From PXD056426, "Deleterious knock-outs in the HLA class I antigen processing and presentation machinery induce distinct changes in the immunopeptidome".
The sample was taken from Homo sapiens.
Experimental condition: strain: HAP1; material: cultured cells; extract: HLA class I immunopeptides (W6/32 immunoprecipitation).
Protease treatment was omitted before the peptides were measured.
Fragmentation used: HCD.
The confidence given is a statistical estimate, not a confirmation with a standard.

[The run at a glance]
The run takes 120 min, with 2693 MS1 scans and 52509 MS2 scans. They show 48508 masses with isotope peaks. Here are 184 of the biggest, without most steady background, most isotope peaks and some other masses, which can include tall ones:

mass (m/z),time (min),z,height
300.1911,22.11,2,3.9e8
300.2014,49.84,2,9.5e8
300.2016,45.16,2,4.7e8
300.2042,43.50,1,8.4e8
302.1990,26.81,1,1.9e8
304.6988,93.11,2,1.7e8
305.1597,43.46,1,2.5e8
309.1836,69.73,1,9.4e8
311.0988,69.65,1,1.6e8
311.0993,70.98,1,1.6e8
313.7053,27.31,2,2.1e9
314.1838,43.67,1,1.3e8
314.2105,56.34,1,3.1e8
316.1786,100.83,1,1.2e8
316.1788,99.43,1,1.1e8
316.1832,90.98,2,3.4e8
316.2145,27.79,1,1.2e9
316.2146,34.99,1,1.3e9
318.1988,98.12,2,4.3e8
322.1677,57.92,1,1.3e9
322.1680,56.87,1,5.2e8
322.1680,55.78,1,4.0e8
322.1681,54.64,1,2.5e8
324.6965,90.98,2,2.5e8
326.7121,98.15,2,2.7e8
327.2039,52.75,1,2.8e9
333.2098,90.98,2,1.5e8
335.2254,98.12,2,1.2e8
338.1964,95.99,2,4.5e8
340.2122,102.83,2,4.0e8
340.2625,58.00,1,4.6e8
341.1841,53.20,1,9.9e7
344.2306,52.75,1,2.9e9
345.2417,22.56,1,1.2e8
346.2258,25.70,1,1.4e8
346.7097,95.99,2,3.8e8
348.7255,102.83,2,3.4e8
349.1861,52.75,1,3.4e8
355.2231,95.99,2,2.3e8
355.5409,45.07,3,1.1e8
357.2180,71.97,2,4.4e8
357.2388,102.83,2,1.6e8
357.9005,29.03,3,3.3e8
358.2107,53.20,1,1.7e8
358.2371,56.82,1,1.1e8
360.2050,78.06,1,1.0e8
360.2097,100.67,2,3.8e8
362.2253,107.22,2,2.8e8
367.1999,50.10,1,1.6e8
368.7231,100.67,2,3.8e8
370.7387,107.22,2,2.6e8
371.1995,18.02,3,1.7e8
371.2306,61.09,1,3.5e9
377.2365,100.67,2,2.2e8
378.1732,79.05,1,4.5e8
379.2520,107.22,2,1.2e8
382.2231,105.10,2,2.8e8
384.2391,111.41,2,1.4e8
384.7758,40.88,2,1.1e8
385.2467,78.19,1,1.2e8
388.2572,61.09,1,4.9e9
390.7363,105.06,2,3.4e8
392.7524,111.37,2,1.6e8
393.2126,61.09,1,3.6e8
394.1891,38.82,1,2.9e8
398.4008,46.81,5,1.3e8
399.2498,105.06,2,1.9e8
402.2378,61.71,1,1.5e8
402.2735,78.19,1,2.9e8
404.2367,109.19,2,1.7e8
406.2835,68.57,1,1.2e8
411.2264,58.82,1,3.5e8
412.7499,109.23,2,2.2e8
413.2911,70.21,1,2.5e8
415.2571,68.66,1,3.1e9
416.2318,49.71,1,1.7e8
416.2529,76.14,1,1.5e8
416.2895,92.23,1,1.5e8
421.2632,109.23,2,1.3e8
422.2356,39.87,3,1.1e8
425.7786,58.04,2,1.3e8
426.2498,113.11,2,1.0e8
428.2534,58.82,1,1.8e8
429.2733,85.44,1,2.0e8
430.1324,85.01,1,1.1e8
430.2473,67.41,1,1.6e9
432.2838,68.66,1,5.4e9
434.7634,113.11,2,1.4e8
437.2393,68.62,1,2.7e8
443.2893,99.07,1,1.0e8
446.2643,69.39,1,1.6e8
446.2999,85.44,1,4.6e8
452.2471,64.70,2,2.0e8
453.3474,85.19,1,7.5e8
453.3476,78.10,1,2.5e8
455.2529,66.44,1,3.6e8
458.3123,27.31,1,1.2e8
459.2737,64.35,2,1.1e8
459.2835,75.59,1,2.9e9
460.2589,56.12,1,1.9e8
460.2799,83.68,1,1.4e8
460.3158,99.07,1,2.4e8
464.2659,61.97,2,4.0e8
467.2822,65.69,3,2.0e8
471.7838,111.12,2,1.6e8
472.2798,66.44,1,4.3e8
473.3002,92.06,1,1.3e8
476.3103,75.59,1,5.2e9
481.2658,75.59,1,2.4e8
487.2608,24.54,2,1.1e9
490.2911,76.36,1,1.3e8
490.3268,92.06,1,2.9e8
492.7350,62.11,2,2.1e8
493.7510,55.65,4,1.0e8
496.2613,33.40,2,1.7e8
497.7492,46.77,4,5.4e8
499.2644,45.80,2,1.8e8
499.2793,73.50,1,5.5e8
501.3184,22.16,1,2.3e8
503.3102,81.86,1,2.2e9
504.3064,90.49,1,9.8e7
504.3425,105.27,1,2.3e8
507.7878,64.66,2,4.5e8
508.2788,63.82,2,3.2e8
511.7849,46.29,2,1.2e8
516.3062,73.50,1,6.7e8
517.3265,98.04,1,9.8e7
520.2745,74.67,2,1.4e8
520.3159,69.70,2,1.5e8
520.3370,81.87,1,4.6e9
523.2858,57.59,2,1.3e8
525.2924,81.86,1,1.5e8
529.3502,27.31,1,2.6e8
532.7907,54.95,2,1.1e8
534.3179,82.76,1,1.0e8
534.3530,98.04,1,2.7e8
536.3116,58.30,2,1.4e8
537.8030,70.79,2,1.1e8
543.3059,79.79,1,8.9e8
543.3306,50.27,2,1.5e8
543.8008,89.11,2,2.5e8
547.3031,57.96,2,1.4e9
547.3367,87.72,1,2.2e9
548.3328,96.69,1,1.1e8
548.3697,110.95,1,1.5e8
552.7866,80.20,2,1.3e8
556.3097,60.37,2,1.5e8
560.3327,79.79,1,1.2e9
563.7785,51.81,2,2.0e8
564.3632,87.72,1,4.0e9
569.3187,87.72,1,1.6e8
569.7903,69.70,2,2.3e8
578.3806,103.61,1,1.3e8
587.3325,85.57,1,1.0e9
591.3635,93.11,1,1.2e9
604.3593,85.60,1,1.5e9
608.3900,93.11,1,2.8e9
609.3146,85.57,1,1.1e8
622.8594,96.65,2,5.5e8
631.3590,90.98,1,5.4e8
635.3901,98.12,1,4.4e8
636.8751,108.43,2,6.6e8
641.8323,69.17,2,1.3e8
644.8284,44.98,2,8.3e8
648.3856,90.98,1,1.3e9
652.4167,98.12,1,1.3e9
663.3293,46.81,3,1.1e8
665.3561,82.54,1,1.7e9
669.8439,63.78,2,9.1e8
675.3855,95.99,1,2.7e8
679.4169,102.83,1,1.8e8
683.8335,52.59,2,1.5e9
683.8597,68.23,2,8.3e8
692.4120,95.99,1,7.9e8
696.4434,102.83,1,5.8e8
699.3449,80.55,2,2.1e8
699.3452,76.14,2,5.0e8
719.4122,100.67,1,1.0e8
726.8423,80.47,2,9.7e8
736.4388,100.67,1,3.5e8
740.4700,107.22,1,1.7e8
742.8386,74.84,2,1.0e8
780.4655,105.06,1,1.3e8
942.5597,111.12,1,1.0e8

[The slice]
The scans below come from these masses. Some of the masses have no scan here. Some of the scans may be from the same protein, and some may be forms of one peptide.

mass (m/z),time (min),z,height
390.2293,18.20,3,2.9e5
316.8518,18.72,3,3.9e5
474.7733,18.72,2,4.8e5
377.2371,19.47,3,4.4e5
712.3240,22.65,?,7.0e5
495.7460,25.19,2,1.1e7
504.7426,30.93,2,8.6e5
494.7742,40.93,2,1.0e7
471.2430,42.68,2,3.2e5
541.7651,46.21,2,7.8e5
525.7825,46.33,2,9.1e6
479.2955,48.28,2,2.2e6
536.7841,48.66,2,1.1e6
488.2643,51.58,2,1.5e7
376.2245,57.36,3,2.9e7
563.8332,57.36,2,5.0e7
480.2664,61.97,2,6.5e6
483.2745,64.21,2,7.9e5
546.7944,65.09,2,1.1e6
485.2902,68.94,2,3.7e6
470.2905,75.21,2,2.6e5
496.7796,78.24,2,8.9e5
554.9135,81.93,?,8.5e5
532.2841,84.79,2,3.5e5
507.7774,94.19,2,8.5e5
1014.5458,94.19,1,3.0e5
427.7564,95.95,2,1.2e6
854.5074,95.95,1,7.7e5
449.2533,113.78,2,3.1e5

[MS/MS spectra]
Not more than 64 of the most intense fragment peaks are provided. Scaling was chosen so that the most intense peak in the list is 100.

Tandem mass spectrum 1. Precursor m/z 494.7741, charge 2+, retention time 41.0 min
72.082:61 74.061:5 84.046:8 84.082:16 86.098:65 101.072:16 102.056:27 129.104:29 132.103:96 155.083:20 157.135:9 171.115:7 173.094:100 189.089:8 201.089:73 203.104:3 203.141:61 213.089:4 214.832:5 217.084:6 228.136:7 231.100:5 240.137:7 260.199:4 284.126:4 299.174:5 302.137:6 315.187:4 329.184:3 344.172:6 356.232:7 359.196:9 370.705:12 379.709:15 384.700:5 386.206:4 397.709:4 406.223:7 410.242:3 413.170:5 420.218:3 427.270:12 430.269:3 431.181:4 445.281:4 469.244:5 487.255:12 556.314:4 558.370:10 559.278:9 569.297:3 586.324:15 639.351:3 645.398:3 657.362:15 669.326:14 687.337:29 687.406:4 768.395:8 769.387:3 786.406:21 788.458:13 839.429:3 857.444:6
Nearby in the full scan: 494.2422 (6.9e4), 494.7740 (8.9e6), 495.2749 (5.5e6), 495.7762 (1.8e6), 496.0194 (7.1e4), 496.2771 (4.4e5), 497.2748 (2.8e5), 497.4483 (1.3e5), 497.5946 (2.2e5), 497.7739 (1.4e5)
Best match: AETEKQVAL [0.99]
From: FH1/FH2 domain-containing protein 1 (FHOD1, Q9Y613)
Peaks accounted for: [(173.094, "a2"), (132.103, "y1"), (201.089, "b2"), (86.098, "imm. L/I"), (203.141, "y2"), (72.082, "imm. V"), (687.337, "b6"), (102.056, "imm. E"), (786.406, "b7"), (84.082, "imm. K-NH3"), (101.072, "imm. Q"), (669.326, "b6-H2O"), (788.458, "y7"), (427.270, "int(KQVA)"), (487.255, "int(TEKQ)"), (558.370, "y5"), (359.196, "int(TEK)"), (559.278, "b5"), (768.395, "b7-H2O"), (84.046, "imm. E-H2O"), (356.232, "int(KQV)"), (171.115, "int(VA)"), (228.136, "int(QV)"), (302.137, "b3"), (857.444, "b8"), (344.172, "b6++"), (231.100, "int(ET)"), (299.174, "int(QVA)"), (74.061, "imm. T"), (413.170, "b4-H2O"), (384.700, "b7-H2O++"), (431.181, "b4"), (284.126, "b3-H2O"), (386.206, "int(EKQ)"), (213.089, "int(ET-H2O)"), (687.406, "y6"), (203.104, "int(ET-CO)"), (420.218, "b8-H2O++"), (430.269, "y4"), (769.387, "b7-H2O isotope"), (839.429, "b8-H2O")]

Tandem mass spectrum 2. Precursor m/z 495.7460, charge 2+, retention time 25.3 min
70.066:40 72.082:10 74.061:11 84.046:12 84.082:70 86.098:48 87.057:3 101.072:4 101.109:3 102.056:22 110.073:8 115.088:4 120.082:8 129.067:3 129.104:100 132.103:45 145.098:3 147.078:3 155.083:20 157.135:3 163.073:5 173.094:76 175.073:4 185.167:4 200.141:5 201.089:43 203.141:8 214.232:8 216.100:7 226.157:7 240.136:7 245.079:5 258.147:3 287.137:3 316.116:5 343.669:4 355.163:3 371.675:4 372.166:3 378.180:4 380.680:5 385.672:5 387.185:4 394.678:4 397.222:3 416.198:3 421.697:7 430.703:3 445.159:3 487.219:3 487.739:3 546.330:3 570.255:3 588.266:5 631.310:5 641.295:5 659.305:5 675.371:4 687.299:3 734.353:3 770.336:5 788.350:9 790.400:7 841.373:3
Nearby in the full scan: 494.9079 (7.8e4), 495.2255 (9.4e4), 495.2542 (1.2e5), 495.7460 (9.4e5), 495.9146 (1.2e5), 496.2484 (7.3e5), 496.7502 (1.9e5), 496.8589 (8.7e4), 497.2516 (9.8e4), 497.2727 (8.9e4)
Best match: AEDEKNTAL [0.99]
From: Superkiller complex protein 3 (SKIC3, Q6PGP7)
Peaks accounted for: [(173.094, "a2"), (84.082, "imm. K-NH3"), (86.098, "imm. L/I"), (132.103, "y1"), (201.089, "b2"), (102.056, "imm. E"), (84.046, "imm. E-H2O"), (74.061, "imm. T"), (788.350, "b7"), (203.141, "y2"), (790.400, "y7"), (316.116, "b3"), (770.336, "b7-H2O"), (385.672, "b7-H2O++"), (659.305, "a6"), (394.678, "b7++"), (675.371, "y6"), (487.219, "int(DEKN)"), (87.057, "imm. N"), (101.109, "imm. K"), (687.299, "b6"), (546.330, "y5"), (287.137, "int(NTA)"), (445.159, "b4"), (841.373, "b8-H2O")]

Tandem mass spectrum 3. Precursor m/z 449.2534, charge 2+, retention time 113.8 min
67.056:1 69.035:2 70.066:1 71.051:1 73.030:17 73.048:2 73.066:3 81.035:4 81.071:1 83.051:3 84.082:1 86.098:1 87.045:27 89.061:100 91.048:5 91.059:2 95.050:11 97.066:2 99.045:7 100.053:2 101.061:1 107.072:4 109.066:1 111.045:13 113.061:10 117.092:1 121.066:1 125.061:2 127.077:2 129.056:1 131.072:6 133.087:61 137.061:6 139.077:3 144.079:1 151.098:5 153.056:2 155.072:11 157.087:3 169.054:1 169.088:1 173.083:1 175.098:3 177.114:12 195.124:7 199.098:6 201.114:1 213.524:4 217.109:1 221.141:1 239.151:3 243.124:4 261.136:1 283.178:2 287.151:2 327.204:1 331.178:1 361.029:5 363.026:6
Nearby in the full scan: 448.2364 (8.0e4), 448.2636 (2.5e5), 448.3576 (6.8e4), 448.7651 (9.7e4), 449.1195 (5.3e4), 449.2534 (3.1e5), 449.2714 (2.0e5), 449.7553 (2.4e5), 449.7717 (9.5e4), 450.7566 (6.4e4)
Best match: unassigned

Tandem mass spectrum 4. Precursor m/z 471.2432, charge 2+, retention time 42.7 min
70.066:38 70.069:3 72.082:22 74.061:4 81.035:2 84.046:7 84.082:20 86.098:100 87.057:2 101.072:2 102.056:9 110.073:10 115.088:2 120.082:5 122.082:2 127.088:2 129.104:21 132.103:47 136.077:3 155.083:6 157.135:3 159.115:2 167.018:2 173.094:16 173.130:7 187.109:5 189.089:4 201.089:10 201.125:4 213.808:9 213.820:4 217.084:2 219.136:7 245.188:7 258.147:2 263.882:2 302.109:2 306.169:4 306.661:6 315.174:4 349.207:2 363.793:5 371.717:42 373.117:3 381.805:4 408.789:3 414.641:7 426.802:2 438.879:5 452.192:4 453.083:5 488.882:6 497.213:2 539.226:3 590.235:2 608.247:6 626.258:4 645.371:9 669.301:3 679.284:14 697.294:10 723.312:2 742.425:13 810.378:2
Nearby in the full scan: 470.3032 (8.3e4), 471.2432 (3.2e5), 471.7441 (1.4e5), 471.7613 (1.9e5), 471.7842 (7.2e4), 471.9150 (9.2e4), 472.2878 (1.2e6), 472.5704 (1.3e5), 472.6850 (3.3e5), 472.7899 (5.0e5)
Best match: AEHNSSALL [0.99]
From: A-kinase anchor protein 13 (AKAP13, Q12802)
Peaks accounted for: [(86.098, "imm. L/I"), (132.103, "y1"), (173.094, "a2"), (679.284, "b7-H2O"), (697.294, "b7"), (110.073, "imm. H"), (201.089, "b2"), (102.056, "imm. E"), (245.188, "y2"), (84.046, "imm. E-H2O"), (608.247, "b6-H2O"), (452.192, "b4"), (626.258, "b6"), (539.226, "b5"), (669.301, "a7"), (87.057, "imm. N"), (810.378, "b8")]

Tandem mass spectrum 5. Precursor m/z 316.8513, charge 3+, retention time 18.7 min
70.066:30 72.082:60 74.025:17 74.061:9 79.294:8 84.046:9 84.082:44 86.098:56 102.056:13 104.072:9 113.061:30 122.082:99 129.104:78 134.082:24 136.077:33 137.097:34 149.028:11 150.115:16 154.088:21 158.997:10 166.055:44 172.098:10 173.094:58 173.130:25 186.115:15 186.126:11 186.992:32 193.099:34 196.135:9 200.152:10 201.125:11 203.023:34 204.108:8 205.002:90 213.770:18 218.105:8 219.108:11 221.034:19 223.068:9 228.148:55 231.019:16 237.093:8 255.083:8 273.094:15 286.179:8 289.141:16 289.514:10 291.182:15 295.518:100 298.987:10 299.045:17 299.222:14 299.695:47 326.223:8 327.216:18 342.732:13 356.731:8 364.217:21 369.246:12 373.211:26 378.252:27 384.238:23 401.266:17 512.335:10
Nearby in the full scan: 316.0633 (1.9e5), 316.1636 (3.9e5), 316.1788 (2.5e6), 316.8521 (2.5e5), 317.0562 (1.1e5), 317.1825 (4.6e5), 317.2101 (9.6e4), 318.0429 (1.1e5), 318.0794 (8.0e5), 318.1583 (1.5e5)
Best match: RAVGKSLAM[Oxidation] [0.99]
From: Enoyl-CoA hydratase, mitochondrial (ECHS1, P30084)
Peaks accounted for: [(295.518, "prec-CH4SO+++"), (72.082, "imm. V"), (173.094, "y2-CH4SO"), (86.098, "imm. L/I"), (228.148, "b2"), (166.055, "y1"), (84.082, "imm. K-NH3"), (373.211, "y4-CH4SO"), (384.238, "b4"), (327.216, "b3"), (291.182, "b6-H2O++"), (299.222, "a3"), (102.056, "y1-CH4SO"), (512.335, "b5"), (200.152, "a2"), (237.093, "y2"), (286.179, "y3-CH4SO"), (356.731, "b7++")]

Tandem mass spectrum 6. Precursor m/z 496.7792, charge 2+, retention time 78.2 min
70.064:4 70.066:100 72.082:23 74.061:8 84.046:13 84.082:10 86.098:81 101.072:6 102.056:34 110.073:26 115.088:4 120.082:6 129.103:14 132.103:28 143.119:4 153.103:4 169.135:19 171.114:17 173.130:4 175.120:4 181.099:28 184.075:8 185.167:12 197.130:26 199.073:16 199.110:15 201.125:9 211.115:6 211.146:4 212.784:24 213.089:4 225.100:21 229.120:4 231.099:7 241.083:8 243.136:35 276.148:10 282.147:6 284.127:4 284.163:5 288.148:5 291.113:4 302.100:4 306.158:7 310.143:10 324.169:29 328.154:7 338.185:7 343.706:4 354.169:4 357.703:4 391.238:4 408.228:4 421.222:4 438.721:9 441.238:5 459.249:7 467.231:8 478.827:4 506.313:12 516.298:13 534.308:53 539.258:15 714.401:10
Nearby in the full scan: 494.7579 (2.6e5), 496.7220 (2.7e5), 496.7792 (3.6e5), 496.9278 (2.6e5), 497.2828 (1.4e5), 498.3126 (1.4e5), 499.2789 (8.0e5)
Best match: HSVPLPTEL [0.99]
From: MICOS complex subunit MIC27 (APOOL, Q6UXV4)
Peaks accounted for: [(86.098, "imm. L/I"), (534.308, "b5"), (243.136, "y2-H2O"), (102.056, "imm. E"), (324.169, "b3"), (132.103, "y1"), (110.073, "imm. H"), (72.082, "imm. V"), (225.100, "b2"), (84.046, "imm. E-H2O"), (516.298, "b5-H2O"), (506.313, "a5"), (310.143, "int(PTE-H2O)"), (714.401, "b7-H2O"), (74.061, "imm. T"), (459.249, "y4"), (306.158, "b3-H2O"), (328.154, "int(PTE)"), (211.115, "b4++"), (441.238, "y4-H2O"), (284.163, "int(SVP)"), (421.222, "b4"), (70.064, "imm. P"), (357.703, "b7-H2O++")]

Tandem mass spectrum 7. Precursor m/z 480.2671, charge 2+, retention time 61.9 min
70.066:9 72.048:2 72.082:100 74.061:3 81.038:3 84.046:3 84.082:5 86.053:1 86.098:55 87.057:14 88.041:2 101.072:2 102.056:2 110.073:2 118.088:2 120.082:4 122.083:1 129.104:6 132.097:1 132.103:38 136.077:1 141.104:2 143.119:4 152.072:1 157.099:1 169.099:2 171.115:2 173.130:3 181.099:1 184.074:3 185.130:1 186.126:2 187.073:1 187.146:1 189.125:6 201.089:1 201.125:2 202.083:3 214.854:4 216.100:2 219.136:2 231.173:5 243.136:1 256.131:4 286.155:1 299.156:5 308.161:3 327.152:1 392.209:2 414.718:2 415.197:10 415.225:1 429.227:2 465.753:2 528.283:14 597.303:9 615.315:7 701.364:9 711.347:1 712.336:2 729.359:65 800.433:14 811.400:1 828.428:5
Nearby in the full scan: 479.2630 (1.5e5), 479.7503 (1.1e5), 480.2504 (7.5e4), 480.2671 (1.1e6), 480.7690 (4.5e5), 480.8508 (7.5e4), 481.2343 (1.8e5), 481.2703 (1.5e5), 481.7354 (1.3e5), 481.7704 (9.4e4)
Best match: REELSNVL [0.90]
From: Large ribosomal subunit protein eL36 (RPL36, Q9Y3U8)
Peaks accounted for: [(72.082, "imm. V"), (729.359, "b6"), (86.098, "imm. L/I"), (132.103, "y1"), (87.057, "imm. N"), (528.283, "b4"), (800.433, "a7"), (415.197, "b3"), (597.303, "b5-H2O"), (701.364, "a6"), (615.315, "b5"), (828.428, "b7"), (299.156, "b5-H2O++"), (231.173, "y2"), (256.131, "b4-NH3++"), (202.083, "int(SN)"), (84.046, "imm. E-H2O"), (308.161, "b5++"), (173.130, "int(LS-CO)"), (184.074, "int(SN-H2O)"), (102.056, "imm. E"), (414.718, "b7++"), (712.336, "b6-NH3"), (201.125, "int(LS)"), (286.155, "b2"), (711.347, "b6-H2O"), (243.136, "int(EL)"), (811.400, "b7-NH3"), (415.225, "y4-NH3")]

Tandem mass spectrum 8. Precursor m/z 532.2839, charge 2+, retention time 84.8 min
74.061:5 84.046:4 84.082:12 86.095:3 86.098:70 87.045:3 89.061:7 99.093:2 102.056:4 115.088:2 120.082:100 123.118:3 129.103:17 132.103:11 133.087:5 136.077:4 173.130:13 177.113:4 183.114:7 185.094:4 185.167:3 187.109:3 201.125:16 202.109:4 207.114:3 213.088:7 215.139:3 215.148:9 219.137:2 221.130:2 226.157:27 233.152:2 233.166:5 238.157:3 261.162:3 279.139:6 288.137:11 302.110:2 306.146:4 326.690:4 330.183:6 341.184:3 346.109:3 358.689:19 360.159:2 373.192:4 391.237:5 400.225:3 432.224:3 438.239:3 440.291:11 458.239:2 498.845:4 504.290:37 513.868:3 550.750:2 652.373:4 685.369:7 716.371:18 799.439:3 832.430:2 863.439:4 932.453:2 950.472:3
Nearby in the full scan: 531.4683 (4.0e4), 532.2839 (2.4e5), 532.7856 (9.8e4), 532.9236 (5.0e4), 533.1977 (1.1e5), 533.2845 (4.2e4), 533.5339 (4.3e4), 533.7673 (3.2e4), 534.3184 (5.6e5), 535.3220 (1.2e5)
Best match: ISFPDPKM[Oxidation]L [0.99]
From: Threonine--tRNA ligase 1, cytoplasmic (TARS1, P26639)
Peaks accounted for: [(120.082, "imm. F"), (86.098, "imm. L/I"), (504.290, "y4"), (226.157, "int(PK)"), (358.689, "y6++"), (716.371, "y6"), (201.125, "b2"), (173.130, "a2"), (84.082, "imm. K-NH3"), (440.291, "y4-CH4SO"), (132.103, "y1"), (213.088, "int(PD)"), (183.114, "b2-H2O"), (279.139, "y2"), (330.183, "b3-H2O"), (652.373, "y6-CH4SO"), (863.439, "y7"), (326.690, "y6-CH4SO++"), (373.192, "int(PKM[Oxidation])"), (185.094, "int(PD-CO)"), (438.239, "int(PDPK)"), (400.225, "y7-CH4SO++"), (432.224, "y7++"), (799.439, "y7-CH4SO"), (950.472, "y8"), (215.139, "y2-CH4SO"), (341.184, "int(DPK)"), (360.159, "int(FPD)")]

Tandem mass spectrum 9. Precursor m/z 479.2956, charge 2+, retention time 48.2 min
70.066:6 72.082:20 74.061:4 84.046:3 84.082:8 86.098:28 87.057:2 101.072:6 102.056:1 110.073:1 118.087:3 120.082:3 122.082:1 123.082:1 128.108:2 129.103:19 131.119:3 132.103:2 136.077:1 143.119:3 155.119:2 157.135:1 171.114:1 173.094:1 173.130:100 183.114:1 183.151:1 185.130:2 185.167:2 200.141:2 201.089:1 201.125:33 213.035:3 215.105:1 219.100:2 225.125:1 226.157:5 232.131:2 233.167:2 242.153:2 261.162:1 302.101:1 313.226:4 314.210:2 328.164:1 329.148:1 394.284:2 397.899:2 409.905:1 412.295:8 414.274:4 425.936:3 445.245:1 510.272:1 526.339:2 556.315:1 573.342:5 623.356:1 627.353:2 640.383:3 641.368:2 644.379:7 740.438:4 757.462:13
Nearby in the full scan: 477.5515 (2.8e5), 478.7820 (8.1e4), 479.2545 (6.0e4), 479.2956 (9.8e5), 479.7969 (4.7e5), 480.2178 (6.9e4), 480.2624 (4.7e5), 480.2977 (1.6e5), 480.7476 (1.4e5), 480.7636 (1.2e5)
Best match: TVIAKVNNV [0.99]
From: Threonine--tRNA ligase 1, cytoplasmic (TARS1, P26639)
Peaks accounted for: [(173.130, "a2"), (201.125, "b2"), (86.098, "imm. L/I"), (72.082, "imm. V"), (757.462, "y7"), (412.295, "int(VIAK)"), (84.082, "imm. K-NH3"), (644.379, "y6"), (573.342, "y5"), (313.226, "int(IAK)"), (74.061, "a1"), (740.438, "y7-NH3"), (118.087, "y1"), (200.141, "int(AK)"), (87.057, "imm. N"), (232.131, "y2"), (627.353, "y6-NH3"), (314.210, "b3"), (185.130, "int(IA)"), (445.245, "y4"), (556.315, "y5-NH3"), (329.148, "y3-NH3"), (157.135, "int(IA-CO)"), (215.105, "y2-NH3"), (183.114, "b2-H2O"), (328.164, "y3-H2O")]

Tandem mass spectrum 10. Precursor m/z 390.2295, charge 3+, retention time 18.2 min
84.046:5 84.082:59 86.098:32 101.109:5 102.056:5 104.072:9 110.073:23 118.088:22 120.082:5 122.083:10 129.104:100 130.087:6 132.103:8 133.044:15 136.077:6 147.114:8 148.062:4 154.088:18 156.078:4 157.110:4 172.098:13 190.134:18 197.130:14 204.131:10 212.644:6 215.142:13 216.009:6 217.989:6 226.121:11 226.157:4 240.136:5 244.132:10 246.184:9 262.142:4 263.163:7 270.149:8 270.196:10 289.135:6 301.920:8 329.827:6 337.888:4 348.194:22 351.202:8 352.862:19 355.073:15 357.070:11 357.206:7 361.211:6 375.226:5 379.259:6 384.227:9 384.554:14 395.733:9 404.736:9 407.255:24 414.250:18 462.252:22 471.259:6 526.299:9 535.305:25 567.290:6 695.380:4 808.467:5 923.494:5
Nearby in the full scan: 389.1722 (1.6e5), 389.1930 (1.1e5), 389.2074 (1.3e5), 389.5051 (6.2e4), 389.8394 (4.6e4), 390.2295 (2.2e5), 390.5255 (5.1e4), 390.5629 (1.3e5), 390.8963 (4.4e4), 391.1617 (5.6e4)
Best match: GRLHCKIDKV [0.90]
From: 26S proteasome non-ATPase regulatory subunit 6 (PSMD6, Q15008)
Peaks accounted for: [(84.082, "imm. K-NH3"), (86.098, "imm. L/I"), (407.255, "int(RLH)"), (110.073, "imm. H"), (118.088, "y1"), (348.194, "b6++"), (462.252, "b8++"), (384.554, "prec-NH3+++"), (384.227, "prec-H2O+++"), (526.299, "b9++"), (395.733, "b7-H2O++"), (404.736, "b7++"), (246.184, "y2"), (567.290, "b5"), (361.211, "y3"), (923.494, "b8"), (808.467, "b7"), (101.109, "imm. K"), (695.380, "b6")]

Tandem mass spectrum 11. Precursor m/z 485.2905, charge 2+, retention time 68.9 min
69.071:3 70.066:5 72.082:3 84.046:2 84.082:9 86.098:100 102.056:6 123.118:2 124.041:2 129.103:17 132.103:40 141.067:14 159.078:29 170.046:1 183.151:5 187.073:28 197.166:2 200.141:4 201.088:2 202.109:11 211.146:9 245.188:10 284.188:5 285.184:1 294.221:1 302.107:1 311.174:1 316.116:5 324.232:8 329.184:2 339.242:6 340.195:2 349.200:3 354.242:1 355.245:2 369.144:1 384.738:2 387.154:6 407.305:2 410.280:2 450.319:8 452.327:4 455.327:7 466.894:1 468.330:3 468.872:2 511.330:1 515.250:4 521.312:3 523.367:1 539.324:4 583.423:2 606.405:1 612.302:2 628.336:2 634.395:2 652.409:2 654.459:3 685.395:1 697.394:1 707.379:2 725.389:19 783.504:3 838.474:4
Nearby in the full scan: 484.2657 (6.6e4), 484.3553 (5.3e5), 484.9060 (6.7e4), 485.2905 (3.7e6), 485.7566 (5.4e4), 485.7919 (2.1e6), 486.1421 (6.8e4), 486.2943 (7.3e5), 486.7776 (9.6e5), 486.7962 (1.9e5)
Best match: GEEAKPIIL [0.99]
From: Adhesion G-protein coupled receptor V1 (ADGRV1, Q8WXG9)
Peaks accounted for: [(86.098, "imm. L/I"), (132.103, "y1"), (159.078, "a2"), (187.073, "b2"), (725.389, "b7"), (245.188, "y2"), (211.146, "int(PI)"), (84.082, "imm. K-NH3"), (324.232, "int(PII)"), (455.327, "y4"), (387.154, "b4"), (102.056, "imm. E"), (339.242, "int(KPI)"), (316.116, "b3"), (183.151, "int(PI-CO)"), (70.066, "imm. P"), (838.474, "b8"), (515.250, "b5"), (200.141, "int(AK)"), (452.327, "int(KPII)"), (783.504, "y7"), (654.459, "y6"), (583.423, "y5"), (84.046, "imm. E-H2O"), (612.302, "b6"), (201.088, "int(EA)"), (410.280, "int(AKPI)"), (329.184, "int(EAK)"), (707.379, "b7-H2O"), (697.394, "a7"), (311.174, "int(EAK-H2O)"), (369.144, "b4-H2O")]

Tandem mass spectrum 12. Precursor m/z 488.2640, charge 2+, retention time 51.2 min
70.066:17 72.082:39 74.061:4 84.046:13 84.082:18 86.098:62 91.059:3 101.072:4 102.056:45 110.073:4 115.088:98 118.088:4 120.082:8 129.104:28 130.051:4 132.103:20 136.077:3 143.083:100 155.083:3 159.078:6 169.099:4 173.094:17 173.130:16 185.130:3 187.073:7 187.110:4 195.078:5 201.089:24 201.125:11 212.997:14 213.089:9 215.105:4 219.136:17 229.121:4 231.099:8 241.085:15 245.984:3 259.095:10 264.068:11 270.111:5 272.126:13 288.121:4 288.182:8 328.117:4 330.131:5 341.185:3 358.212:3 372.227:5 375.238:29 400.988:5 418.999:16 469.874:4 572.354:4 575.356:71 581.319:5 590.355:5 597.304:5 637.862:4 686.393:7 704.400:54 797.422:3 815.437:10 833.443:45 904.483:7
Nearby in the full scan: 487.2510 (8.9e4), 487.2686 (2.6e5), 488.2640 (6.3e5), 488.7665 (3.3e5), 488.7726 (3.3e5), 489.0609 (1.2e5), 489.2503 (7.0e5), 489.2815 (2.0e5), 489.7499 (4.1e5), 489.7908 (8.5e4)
Best match: AAEESLRSL [0.99]
From: FH1/FH2 domain-containing protein 1 (FHOD1, Q9Y613)
Peaks accounted for: [(143.083, "b2"), (115.088, "a2"), (575.356, "y5"), (86.098, "imm. L/I"), (704.400, "y6"), (102.056, "imm. E"), (833.443, "y7"), (375.238, "y3"), (201.089, "int(AE)"), (132.103, "y1"), (173.094, "int(AE-CO)"), (219.136, "y2"), (241.085, "int(EE-H2O)"), (272.126, "b3"), (84.046, "imm. E-H2O"), (201.125, "y2-H2O"), (815.437, "y7-H2O"), (259.095, "int(EE)"), (231.099, "int(EE-CO)"), (288.182, "y5++"), (686.393, "y6-H2O"), (904.483, "y8"), (330.131, "int(AEE)"), (358.212, "y3-NH3")]

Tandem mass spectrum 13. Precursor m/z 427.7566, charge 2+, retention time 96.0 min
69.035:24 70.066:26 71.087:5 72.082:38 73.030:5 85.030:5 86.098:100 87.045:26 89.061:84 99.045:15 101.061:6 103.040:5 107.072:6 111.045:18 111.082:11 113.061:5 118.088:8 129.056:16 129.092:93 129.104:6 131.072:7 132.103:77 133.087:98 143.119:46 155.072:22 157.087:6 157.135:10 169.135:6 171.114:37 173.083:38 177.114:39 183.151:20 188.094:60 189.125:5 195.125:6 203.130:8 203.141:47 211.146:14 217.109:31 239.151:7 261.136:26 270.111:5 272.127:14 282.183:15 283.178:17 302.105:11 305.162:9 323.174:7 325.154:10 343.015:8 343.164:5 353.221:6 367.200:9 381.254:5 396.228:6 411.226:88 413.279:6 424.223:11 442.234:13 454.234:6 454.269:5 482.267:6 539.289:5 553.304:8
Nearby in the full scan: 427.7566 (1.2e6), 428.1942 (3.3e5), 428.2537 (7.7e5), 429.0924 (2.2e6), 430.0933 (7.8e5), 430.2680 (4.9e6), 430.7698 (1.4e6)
Best match: AVVGDPIAL [0.99]
From: Probable helicase with zinc finger domain (HELZ, P42694)
Peaks accounted for: [(86.098, "imm. L/I"), (132.103, "y1"), (203.141, "y2"), (143.119, "a2"), (72.082, "imm. V"), (171.114, "b2"), (70.066, "imm. P"), (282.183, "int(PIA)"), (272.127, "int(VGD)"), (442.234, "b5"), (424.223, "b5-H2O"), (413.279, "y4"), (270.111, "int(GDP)"), (539.289, "b6")]

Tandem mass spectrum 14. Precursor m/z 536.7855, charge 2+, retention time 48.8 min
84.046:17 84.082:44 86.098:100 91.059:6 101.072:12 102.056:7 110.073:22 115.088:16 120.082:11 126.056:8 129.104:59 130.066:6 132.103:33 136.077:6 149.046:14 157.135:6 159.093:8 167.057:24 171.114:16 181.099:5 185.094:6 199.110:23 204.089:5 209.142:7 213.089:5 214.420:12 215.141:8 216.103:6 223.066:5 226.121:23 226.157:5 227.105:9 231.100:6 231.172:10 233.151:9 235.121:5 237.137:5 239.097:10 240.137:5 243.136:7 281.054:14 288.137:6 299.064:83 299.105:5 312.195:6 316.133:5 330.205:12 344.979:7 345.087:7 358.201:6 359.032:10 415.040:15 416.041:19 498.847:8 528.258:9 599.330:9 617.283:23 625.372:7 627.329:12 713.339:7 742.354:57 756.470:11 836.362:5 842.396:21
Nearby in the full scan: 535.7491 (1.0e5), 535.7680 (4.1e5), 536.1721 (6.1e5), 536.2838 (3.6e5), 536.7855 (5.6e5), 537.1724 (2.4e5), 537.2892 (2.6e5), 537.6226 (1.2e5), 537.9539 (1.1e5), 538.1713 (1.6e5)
Best match: KEETEPQVL [0.85]; alternatively TPSPSATTPLT [0.05]
Different peptides fit this precursor.
From: tRNA (guanine(6)-N(2))-methyltransferase THUMP3 (THUMPD3, Q9BV44)
Peaks accounted for (top candidate): [(86.098, "imm. L/I"), (84.082, "imm. K-NH3"), (132.103, "y1"), (617.283, "b5"), (842.396, "b7"), (84.046, "imm. E-H2O"), (101.072, "imm. Q"), (231.172, "y2"), (528.258, "prec-NH3++"), (102.056, "imm. E"), (240.137, "b2-H2O")]

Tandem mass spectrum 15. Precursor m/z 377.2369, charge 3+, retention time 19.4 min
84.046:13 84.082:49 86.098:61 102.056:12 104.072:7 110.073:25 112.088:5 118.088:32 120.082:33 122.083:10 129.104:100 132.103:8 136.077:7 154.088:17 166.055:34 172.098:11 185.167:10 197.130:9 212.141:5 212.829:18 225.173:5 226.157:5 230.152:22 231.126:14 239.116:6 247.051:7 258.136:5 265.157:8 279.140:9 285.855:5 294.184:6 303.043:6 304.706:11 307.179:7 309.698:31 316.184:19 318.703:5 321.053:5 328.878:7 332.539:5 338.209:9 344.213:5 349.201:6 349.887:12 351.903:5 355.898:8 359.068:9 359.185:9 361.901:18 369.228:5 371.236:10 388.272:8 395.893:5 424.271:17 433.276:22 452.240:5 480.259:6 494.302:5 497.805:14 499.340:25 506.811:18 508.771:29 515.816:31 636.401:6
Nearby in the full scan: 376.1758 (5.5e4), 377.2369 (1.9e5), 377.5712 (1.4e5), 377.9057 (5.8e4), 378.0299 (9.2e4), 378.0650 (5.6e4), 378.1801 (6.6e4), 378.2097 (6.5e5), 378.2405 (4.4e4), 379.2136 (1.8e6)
Best match: RLTKHTKFV [0.99]
From: Large ribosomal subunit protein eL36 (RPL36, Q9Y3U8)
Peaks accounted for: [(86.098, "imm. L/I"), (84.082, "imm. K-NH3"), (120.082, "imm. F"), (118.088, "y1"), (309.698, "b5-H2O++"), (499.340, "b4"), (110.073, "imm. H"), (433.276, "b7++"), (316.184, "y5++"), (506.811, "b8++"), (424.271, "b7-H2O++"), (497.805, "b8-H2O++"), (197.130, "y3++"), (265.157, "y2"), (307.179, "y5-H2O++"), (636.401, "b5"), (369.228, "b6++"), (494.302, "y4"), (112.088, "imm. R-NH3"), (318.703, "b5++")]

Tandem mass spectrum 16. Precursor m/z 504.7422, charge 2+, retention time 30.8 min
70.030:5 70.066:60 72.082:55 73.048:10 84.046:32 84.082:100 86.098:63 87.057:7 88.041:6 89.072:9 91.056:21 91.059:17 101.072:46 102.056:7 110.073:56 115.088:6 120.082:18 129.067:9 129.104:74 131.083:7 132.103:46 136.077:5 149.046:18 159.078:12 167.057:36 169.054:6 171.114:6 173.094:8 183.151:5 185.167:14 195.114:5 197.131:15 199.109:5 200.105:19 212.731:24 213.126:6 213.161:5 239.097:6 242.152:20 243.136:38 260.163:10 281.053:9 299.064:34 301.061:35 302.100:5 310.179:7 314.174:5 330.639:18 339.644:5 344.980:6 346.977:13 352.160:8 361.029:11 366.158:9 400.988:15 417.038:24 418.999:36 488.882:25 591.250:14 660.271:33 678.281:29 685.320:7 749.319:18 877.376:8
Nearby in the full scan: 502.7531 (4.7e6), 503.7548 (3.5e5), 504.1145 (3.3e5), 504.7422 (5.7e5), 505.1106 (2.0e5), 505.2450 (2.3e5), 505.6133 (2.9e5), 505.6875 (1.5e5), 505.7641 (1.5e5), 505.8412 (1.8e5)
Best match: KM[Oxidation]DEASAQL [0.99]
From: MANSC domain-containing protein 1 (MANSC1, Q9H8J5)
Peaks accounted for: [(84.082, "imm. K-NH3"), (86.098, "imm. L/I"), (101.072, "imm. Q"), (132.103, "y1"), (243.136, "y2-NH3"), (660.271, "b6-H2O"), (84.046, "imm. E-H2O"), (678.281, "b6"), (242.152, "y2-H2O"), (749.319, "b7"), (330.639, "b6-H2O++"), (591.250, "b5"), (260.163, "y2"), (366.158, "b7-H2O++"), (877.376, "b8"), (685.320, "b7-CH4SO"), (102.056, "imm. E"), (88.041, "imm. D"), (314.174, "y3-NH3"), (339.644, "b6++")]

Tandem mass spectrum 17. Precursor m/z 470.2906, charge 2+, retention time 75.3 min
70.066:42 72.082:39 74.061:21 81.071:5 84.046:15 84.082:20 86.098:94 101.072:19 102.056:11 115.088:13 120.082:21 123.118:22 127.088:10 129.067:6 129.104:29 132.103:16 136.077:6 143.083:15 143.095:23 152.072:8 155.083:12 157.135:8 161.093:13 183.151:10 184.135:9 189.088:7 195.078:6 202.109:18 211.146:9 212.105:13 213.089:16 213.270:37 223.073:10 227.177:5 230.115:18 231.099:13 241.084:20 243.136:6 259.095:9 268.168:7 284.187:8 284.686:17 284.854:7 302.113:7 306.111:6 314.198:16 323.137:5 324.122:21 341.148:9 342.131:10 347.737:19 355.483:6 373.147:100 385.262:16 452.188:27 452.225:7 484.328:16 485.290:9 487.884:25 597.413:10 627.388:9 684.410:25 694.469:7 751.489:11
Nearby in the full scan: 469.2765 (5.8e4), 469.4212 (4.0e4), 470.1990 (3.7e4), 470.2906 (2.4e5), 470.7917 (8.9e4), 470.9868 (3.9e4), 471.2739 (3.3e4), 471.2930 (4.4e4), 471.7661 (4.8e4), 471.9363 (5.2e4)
Best match: TSGPLVPRL [0.99]
From: T-box transcription factor TBX5 (TBX5, Q99593)
Peaks accounted for: [(86.098, "imm. L/I"), (70.066, "imm. P"), (72.082, "imm. V"), (74.061, "a1"), (347.737, "y6++"), (385.262, "y3"), (132.103, "y1"), (484.328, "y4"), (161.093, "a2"), (751.489, "y7"), (597.413, "y5"), (694.469, "y6"), (268.168, "int(GPL)"), (189.088, "b2")]

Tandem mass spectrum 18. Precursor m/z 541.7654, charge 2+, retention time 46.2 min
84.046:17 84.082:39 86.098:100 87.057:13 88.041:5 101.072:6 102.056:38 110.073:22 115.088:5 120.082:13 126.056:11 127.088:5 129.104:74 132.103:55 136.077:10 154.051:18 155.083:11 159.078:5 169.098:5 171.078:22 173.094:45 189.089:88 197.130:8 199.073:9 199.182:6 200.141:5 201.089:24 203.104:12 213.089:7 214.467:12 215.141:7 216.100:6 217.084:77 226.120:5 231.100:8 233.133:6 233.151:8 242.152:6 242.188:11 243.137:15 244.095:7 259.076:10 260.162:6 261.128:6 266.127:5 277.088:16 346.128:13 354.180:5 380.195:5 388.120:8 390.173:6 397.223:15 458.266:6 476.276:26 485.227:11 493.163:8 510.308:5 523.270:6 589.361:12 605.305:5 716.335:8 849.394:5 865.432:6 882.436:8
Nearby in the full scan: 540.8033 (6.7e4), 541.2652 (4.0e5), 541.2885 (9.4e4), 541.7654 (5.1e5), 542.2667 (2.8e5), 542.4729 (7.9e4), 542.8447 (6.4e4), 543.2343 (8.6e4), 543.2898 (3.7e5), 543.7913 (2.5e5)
Best match: AENEELHQL [0.99]
From: Superkiller complex protein 3 (SKIC3, Q6PGP7)
Peaks accounted for: [(86.098, "imm. L/I"), (132.103, "y1"), (173.094, "a2"), (102.056, "imm. E"), (201.089, "b2"), (110.073, "imm. H"), (84.046, "imm. E-H2O"), (243.137, "y2-NH3"), (397.223, "y3"), (87.057, "imm. N"), (882.436, "y7"), (260.162, "y2"), (242.152, "y2-H2O"), (101.072, "imm. Q"), (510.308, "y4"), (380.195, "y3-NH3")]

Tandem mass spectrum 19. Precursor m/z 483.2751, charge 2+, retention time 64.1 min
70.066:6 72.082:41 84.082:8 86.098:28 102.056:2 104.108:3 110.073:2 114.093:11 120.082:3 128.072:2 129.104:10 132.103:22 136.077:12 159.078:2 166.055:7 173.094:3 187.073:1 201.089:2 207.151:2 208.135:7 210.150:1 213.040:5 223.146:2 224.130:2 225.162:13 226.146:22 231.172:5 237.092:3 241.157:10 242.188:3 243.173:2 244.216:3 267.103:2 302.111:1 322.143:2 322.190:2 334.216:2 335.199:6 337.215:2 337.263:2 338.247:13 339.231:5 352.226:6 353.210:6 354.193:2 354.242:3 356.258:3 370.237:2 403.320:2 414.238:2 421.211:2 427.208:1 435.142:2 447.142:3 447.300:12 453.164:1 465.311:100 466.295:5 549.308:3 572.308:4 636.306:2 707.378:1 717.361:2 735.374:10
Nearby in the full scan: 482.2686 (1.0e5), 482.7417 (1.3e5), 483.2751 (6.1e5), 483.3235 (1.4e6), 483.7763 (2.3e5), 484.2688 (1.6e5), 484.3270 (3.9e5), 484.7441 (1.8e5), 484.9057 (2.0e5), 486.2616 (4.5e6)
Best match: GEKVSAYVL [0.99]
From: Paraneoplastic antigen Ma2 (PNMA2, Q9UL42)
Peaks accounted for: [(72.082, "imm. V"), (86.098, "imm. L/I"), (132.103, "y1"), (136.077, "imm. Y"), (114.093, "y1-H2O"), (735.374, "b7"), (84.082, "imm. K-NH3"), (231.172, "y2"), (572.308, "b6"), (159.078, "a2"), (414.238, "b4"), (421.211, "int(VSAY)"), (717.361, "b7-H2O"), (102.056, "imm. E"), (322.143, "int(SAY)"), (187.073, "b2"), (707.378, "a7")]

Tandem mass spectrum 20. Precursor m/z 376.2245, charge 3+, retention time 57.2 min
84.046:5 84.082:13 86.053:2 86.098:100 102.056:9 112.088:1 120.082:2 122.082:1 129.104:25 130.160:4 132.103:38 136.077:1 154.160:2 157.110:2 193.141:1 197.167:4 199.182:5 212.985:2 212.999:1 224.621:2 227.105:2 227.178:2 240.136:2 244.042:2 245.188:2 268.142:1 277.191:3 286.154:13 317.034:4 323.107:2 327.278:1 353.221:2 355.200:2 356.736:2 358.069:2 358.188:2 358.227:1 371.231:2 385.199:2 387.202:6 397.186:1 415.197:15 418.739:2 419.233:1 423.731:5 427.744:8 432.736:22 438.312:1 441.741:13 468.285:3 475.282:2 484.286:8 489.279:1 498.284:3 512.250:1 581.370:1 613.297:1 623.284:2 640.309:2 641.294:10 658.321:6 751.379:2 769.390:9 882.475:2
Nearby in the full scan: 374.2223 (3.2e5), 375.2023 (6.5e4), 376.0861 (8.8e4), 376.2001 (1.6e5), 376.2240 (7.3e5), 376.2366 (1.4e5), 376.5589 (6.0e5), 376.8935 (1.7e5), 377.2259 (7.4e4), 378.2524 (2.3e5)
Best match: REEPEKIIL [0.99]
From: A-kinase anchor protein 13 (AKAP13, Q12802)
Peaks accounted for: [(86.098, "imm. L/I"), (132.103, "y1"), (432.736, "b7-H2O++"), (415.197, "b3"), (441.741, "b7++"), (84.082, "imm. K-NH3"), (286.154, "b2"), (641.294, "b5"), (102.056, "imm. E"), (769.390, "b6"), (387.202, "a3"), (84.046, "imm. E-H2O"), (468.285, "int(PEKI)"), (498.284, "b8++"), (751.379, "b6-H2O"), (227.105, "int(EP)"), (356.736, "y6++"), (623.284, "b5-H2O"), (355.200, "int(PEK)"), (882.475, "b7"), (353.221, "int(EKI-H2O)"), (245.188, "y2"), (371.231, "int(EKI)"), (227.178, "y2-H2O"), (385.199, "b6++"), (268.142, "b2-H2O"), (613.297, "a5"), (581.370, "int(PEKII)"), (112.088, "imm. R-NH3"), (489.279, "b8-H2O++"), (397.186, "b3-H2O"), (512.250, "b4")]

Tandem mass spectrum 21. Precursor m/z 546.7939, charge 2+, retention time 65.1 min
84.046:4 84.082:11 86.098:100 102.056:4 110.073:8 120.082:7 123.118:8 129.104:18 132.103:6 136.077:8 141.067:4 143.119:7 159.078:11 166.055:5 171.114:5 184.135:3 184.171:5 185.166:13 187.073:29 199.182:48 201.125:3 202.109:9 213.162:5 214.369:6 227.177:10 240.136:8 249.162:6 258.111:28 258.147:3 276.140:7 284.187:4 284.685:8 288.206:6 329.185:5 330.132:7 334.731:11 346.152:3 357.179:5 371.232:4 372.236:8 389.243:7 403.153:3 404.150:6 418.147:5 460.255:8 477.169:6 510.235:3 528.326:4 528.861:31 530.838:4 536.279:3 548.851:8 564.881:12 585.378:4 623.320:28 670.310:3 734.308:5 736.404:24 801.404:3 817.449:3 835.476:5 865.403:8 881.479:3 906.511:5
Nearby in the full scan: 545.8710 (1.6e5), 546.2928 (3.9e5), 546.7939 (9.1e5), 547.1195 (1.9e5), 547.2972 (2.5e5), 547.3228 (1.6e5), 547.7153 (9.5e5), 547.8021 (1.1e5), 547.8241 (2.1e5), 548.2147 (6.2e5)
Best match: GEAVIYGDRL [0.99]
From: Lysosomal cholesterol signaling protein (GPR155, Q7Z3F1)
Peaks accounted for: [(86.098, "imm. L/I"), (187.073, "b2"), (623.320, "y5"), (258.111, "b3"), (736.404, "y6"), (185.166, "int(VI-CO)"), (159.078, "a2"), (136.077, "imm. Y"), (460.255, "y4"), (143.119, "int(AV-CO)"), (132.103, "y1"), (288.206, "y2"), (329.185, "a4"), (357.179, "b4"), (213.162, "int(VI)"), (835.476, "y7"), (906.511, "y8"), (171.114, "int(AV)"), (102.056, "imm. E"), (84.046, "imm. E-H2O")]

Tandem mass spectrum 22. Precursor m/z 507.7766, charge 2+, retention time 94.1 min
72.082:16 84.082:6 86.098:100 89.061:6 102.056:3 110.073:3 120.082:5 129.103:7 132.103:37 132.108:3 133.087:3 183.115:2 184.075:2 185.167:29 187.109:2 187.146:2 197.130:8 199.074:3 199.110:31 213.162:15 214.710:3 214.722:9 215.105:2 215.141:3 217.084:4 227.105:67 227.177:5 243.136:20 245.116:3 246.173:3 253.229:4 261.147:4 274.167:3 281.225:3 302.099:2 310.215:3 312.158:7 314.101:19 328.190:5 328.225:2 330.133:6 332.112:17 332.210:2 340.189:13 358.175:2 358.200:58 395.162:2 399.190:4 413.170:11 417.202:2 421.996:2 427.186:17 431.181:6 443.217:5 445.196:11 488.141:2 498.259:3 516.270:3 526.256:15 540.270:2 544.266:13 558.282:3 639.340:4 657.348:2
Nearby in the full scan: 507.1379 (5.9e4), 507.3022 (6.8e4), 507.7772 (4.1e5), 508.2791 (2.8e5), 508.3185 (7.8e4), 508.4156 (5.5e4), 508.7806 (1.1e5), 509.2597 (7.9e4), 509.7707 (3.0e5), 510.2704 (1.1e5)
Best match: IVDDTIPEI [0.99]
From: Adhesion G-protein coupled receptor V1 (ADGRV1, Q8WXG9)
Peaks accounted for: [(86.098, "imm. L/I"), (227.105, "int(PE)"), (358.200, "y3"), (132.103, "y1"), (199.110, "int(PE-CO)"), (185.167, "a2"), (243.136, "y2-H2O"), (314.101, "int(DDT-H2O)"), (332.112, "int(DDT)"), (72.082, "imm. V"), (526.256, "b5-H2O"), (213.162, "b2"), (544.266, "b5"), (340.189, "y3-H2O"), (445.196, "int(DDTI)"), (197.130, "int(TI-H2O)"), (330.133, "int(VDD)"), (431.181, "int(VDDT)"), (443.217, "b4"), (328.190, "b3"), (261.147, "y2"), (217.084, "int(DT)"), (639.340, "b6-H2O"), (102.056, "imm. E"), (199.074, "int(DT-H2O)"), (215.141, "int(TI)"), (516.270, "a5"), (657.348, "b6"), (187.146, "int(TI-CO)"), (215.105, "int(VD)"), (187.109, "int(VD-CO)")]

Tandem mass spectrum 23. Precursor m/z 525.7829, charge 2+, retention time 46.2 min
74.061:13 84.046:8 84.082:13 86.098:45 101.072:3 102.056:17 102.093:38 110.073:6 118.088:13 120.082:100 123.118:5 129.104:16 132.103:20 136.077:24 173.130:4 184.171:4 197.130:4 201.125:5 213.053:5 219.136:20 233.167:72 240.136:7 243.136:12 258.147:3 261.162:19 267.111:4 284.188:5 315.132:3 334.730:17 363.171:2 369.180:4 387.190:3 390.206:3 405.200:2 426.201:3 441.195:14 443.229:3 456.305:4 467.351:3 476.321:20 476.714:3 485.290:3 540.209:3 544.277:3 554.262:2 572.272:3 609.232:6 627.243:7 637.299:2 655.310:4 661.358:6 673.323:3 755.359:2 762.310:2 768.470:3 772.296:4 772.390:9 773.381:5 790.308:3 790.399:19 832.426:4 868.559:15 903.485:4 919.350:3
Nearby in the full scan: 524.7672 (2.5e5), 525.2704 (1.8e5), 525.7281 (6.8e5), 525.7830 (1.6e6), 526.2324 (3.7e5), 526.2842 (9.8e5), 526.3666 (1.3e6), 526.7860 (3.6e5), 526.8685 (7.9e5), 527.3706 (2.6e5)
Best match: FLEKEGQTV [0.98]
From: Paraneoplastic antigen Ma2 (PNMA2, Q9UL42)
Peaks accounted for: [(120.082, "imm. F"), (233.167, "a2"), (86.098, "imm. L/I"), (219.136, "y2"), (261.162, "b2"), (790.399, "y7"), (102.056, "imm. E"), (84.082, "imm. K-NH3"), (74.061, "imm. T"), (118.088, "y1"), (243.136, "int(LE)"), (772.390, "y7-H2O"), (84.046, "imm. E-H2O"), (240.136, "int(EK-H2O)"), (661.358, "y6"), (201.125, "y2-H2O"), (773.381, "y7-NH3"), (903.485, "y8"), (832.426, "b7"), (258.147, "int(EK)"), (315.132, "int(EGQ)"), (387.190, "y4-NH3"), (390.206, "b3"), (101.072, "imm. Q"), (443.229, "int(KEGQ)")]

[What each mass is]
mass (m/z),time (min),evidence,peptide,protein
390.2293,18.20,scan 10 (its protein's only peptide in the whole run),GRLHCKIDKV,PSMD6 (rests on one peptide)
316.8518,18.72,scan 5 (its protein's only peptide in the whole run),RAVGKSLAM[Oxidation],ECHS1 (rests on one peptide)
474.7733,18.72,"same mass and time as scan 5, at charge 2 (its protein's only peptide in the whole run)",RAVGKSLAM[Oxidation],ECHS1 (rests on one peptide)
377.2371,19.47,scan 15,RLTKHTKFV,RPL36
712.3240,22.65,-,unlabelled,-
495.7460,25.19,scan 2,AEDEKNTAL,SKIC3
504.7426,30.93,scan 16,KM[Oxidation]DEASAQL,MANSC1
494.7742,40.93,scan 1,AETEKQVAL,FHOD1
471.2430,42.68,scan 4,AEHNSSALL,AKAP13
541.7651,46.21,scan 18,AENEELHQL,SKIC3
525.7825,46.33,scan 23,FLEKEGQTV,PNMA2
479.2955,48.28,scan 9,TVIAKVNNV,TARS1
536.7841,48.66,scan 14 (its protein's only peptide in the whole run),KEETEPQVL,THUMPD3 (rests on one peptide)
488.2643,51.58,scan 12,AAEESLRSL,FHOD1
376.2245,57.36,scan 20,REEPEKIIL,AKAP13
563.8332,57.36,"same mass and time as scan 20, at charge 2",REEPEKIIL,AKAP13
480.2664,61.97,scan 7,REELSNVL,RPL36
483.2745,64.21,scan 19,GEKVSAYVL,PNMA2
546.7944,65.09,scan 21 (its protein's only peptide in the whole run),GEAVIYGDRL,GPR155 (rests on one peptide)
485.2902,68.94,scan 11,GEEAKPIIL,ADGRV1
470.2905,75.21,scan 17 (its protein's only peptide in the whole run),TSGPLVPRL,TBX5 (rests on one peptide)
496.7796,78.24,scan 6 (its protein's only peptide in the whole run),HSVPLPTEL,APOOL (rests on one peptide)
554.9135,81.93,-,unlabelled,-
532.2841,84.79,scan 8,ISFPDPKM[Oxidation]L,TARS1
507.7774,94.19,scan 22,IVDDTIPEI,ADGRV1
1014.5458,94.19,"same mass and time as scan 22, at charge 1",IVDDTIPEI,ADGRV1
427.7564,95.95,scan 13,AVVGDPIAL,HELZ
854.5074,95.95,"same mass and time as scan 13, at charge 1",AVVGDPIAL,HELZ
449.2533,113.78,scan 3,unlabelled,-

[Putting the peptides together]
- Scans 1 and 12: 2 peptides of FH1/FH2 domain-containing protein 1 (FHOD1, Q9Y613). These scans cover residues 450-458 and 908-916 of its 1164 residues.
- Scans 2 and 18: 2 peptides of Superkiller complex protein 3 (SKIC3, Q6PGP7). These scans cover residues 151-159 and 1248-1256 of its 1564 residues.
- Scans 4 and 20: 2 peptides of A-kinase anchor protein 13 (AKAP13, Q12802). These scans cover residues 1035-1043 and 1329-1337 of its 2813 residues.
- Scans 7 and 15: 2 peptides of Large ribosomal subunit protein eL36 (RPL36, Q9Y3U8). These scans cover residues 32-40 and 87-94 of its 105 residues.
- Scans 8 and 9: 2 peptides of Threonine--tRNA ligase 1, cytoplasmic (TARS1, P26639). These scans cover residues 117-125 and 300-308 of its 723 residues.
- Scans 11 and 22: 2 peptides of Adhesion G-protein coupled receptor V1 (ADGRV1, Q8WXG9). These scans cover residues 346-354 and 1181-1189 of its 6306 residues.
- Scans 19 and 23: 2 peptides of Paraneoplastic antigen Ma2 (PNMA2, Q9UL42). These scans cover residues 109-117 and 262-270 of its 364 residues.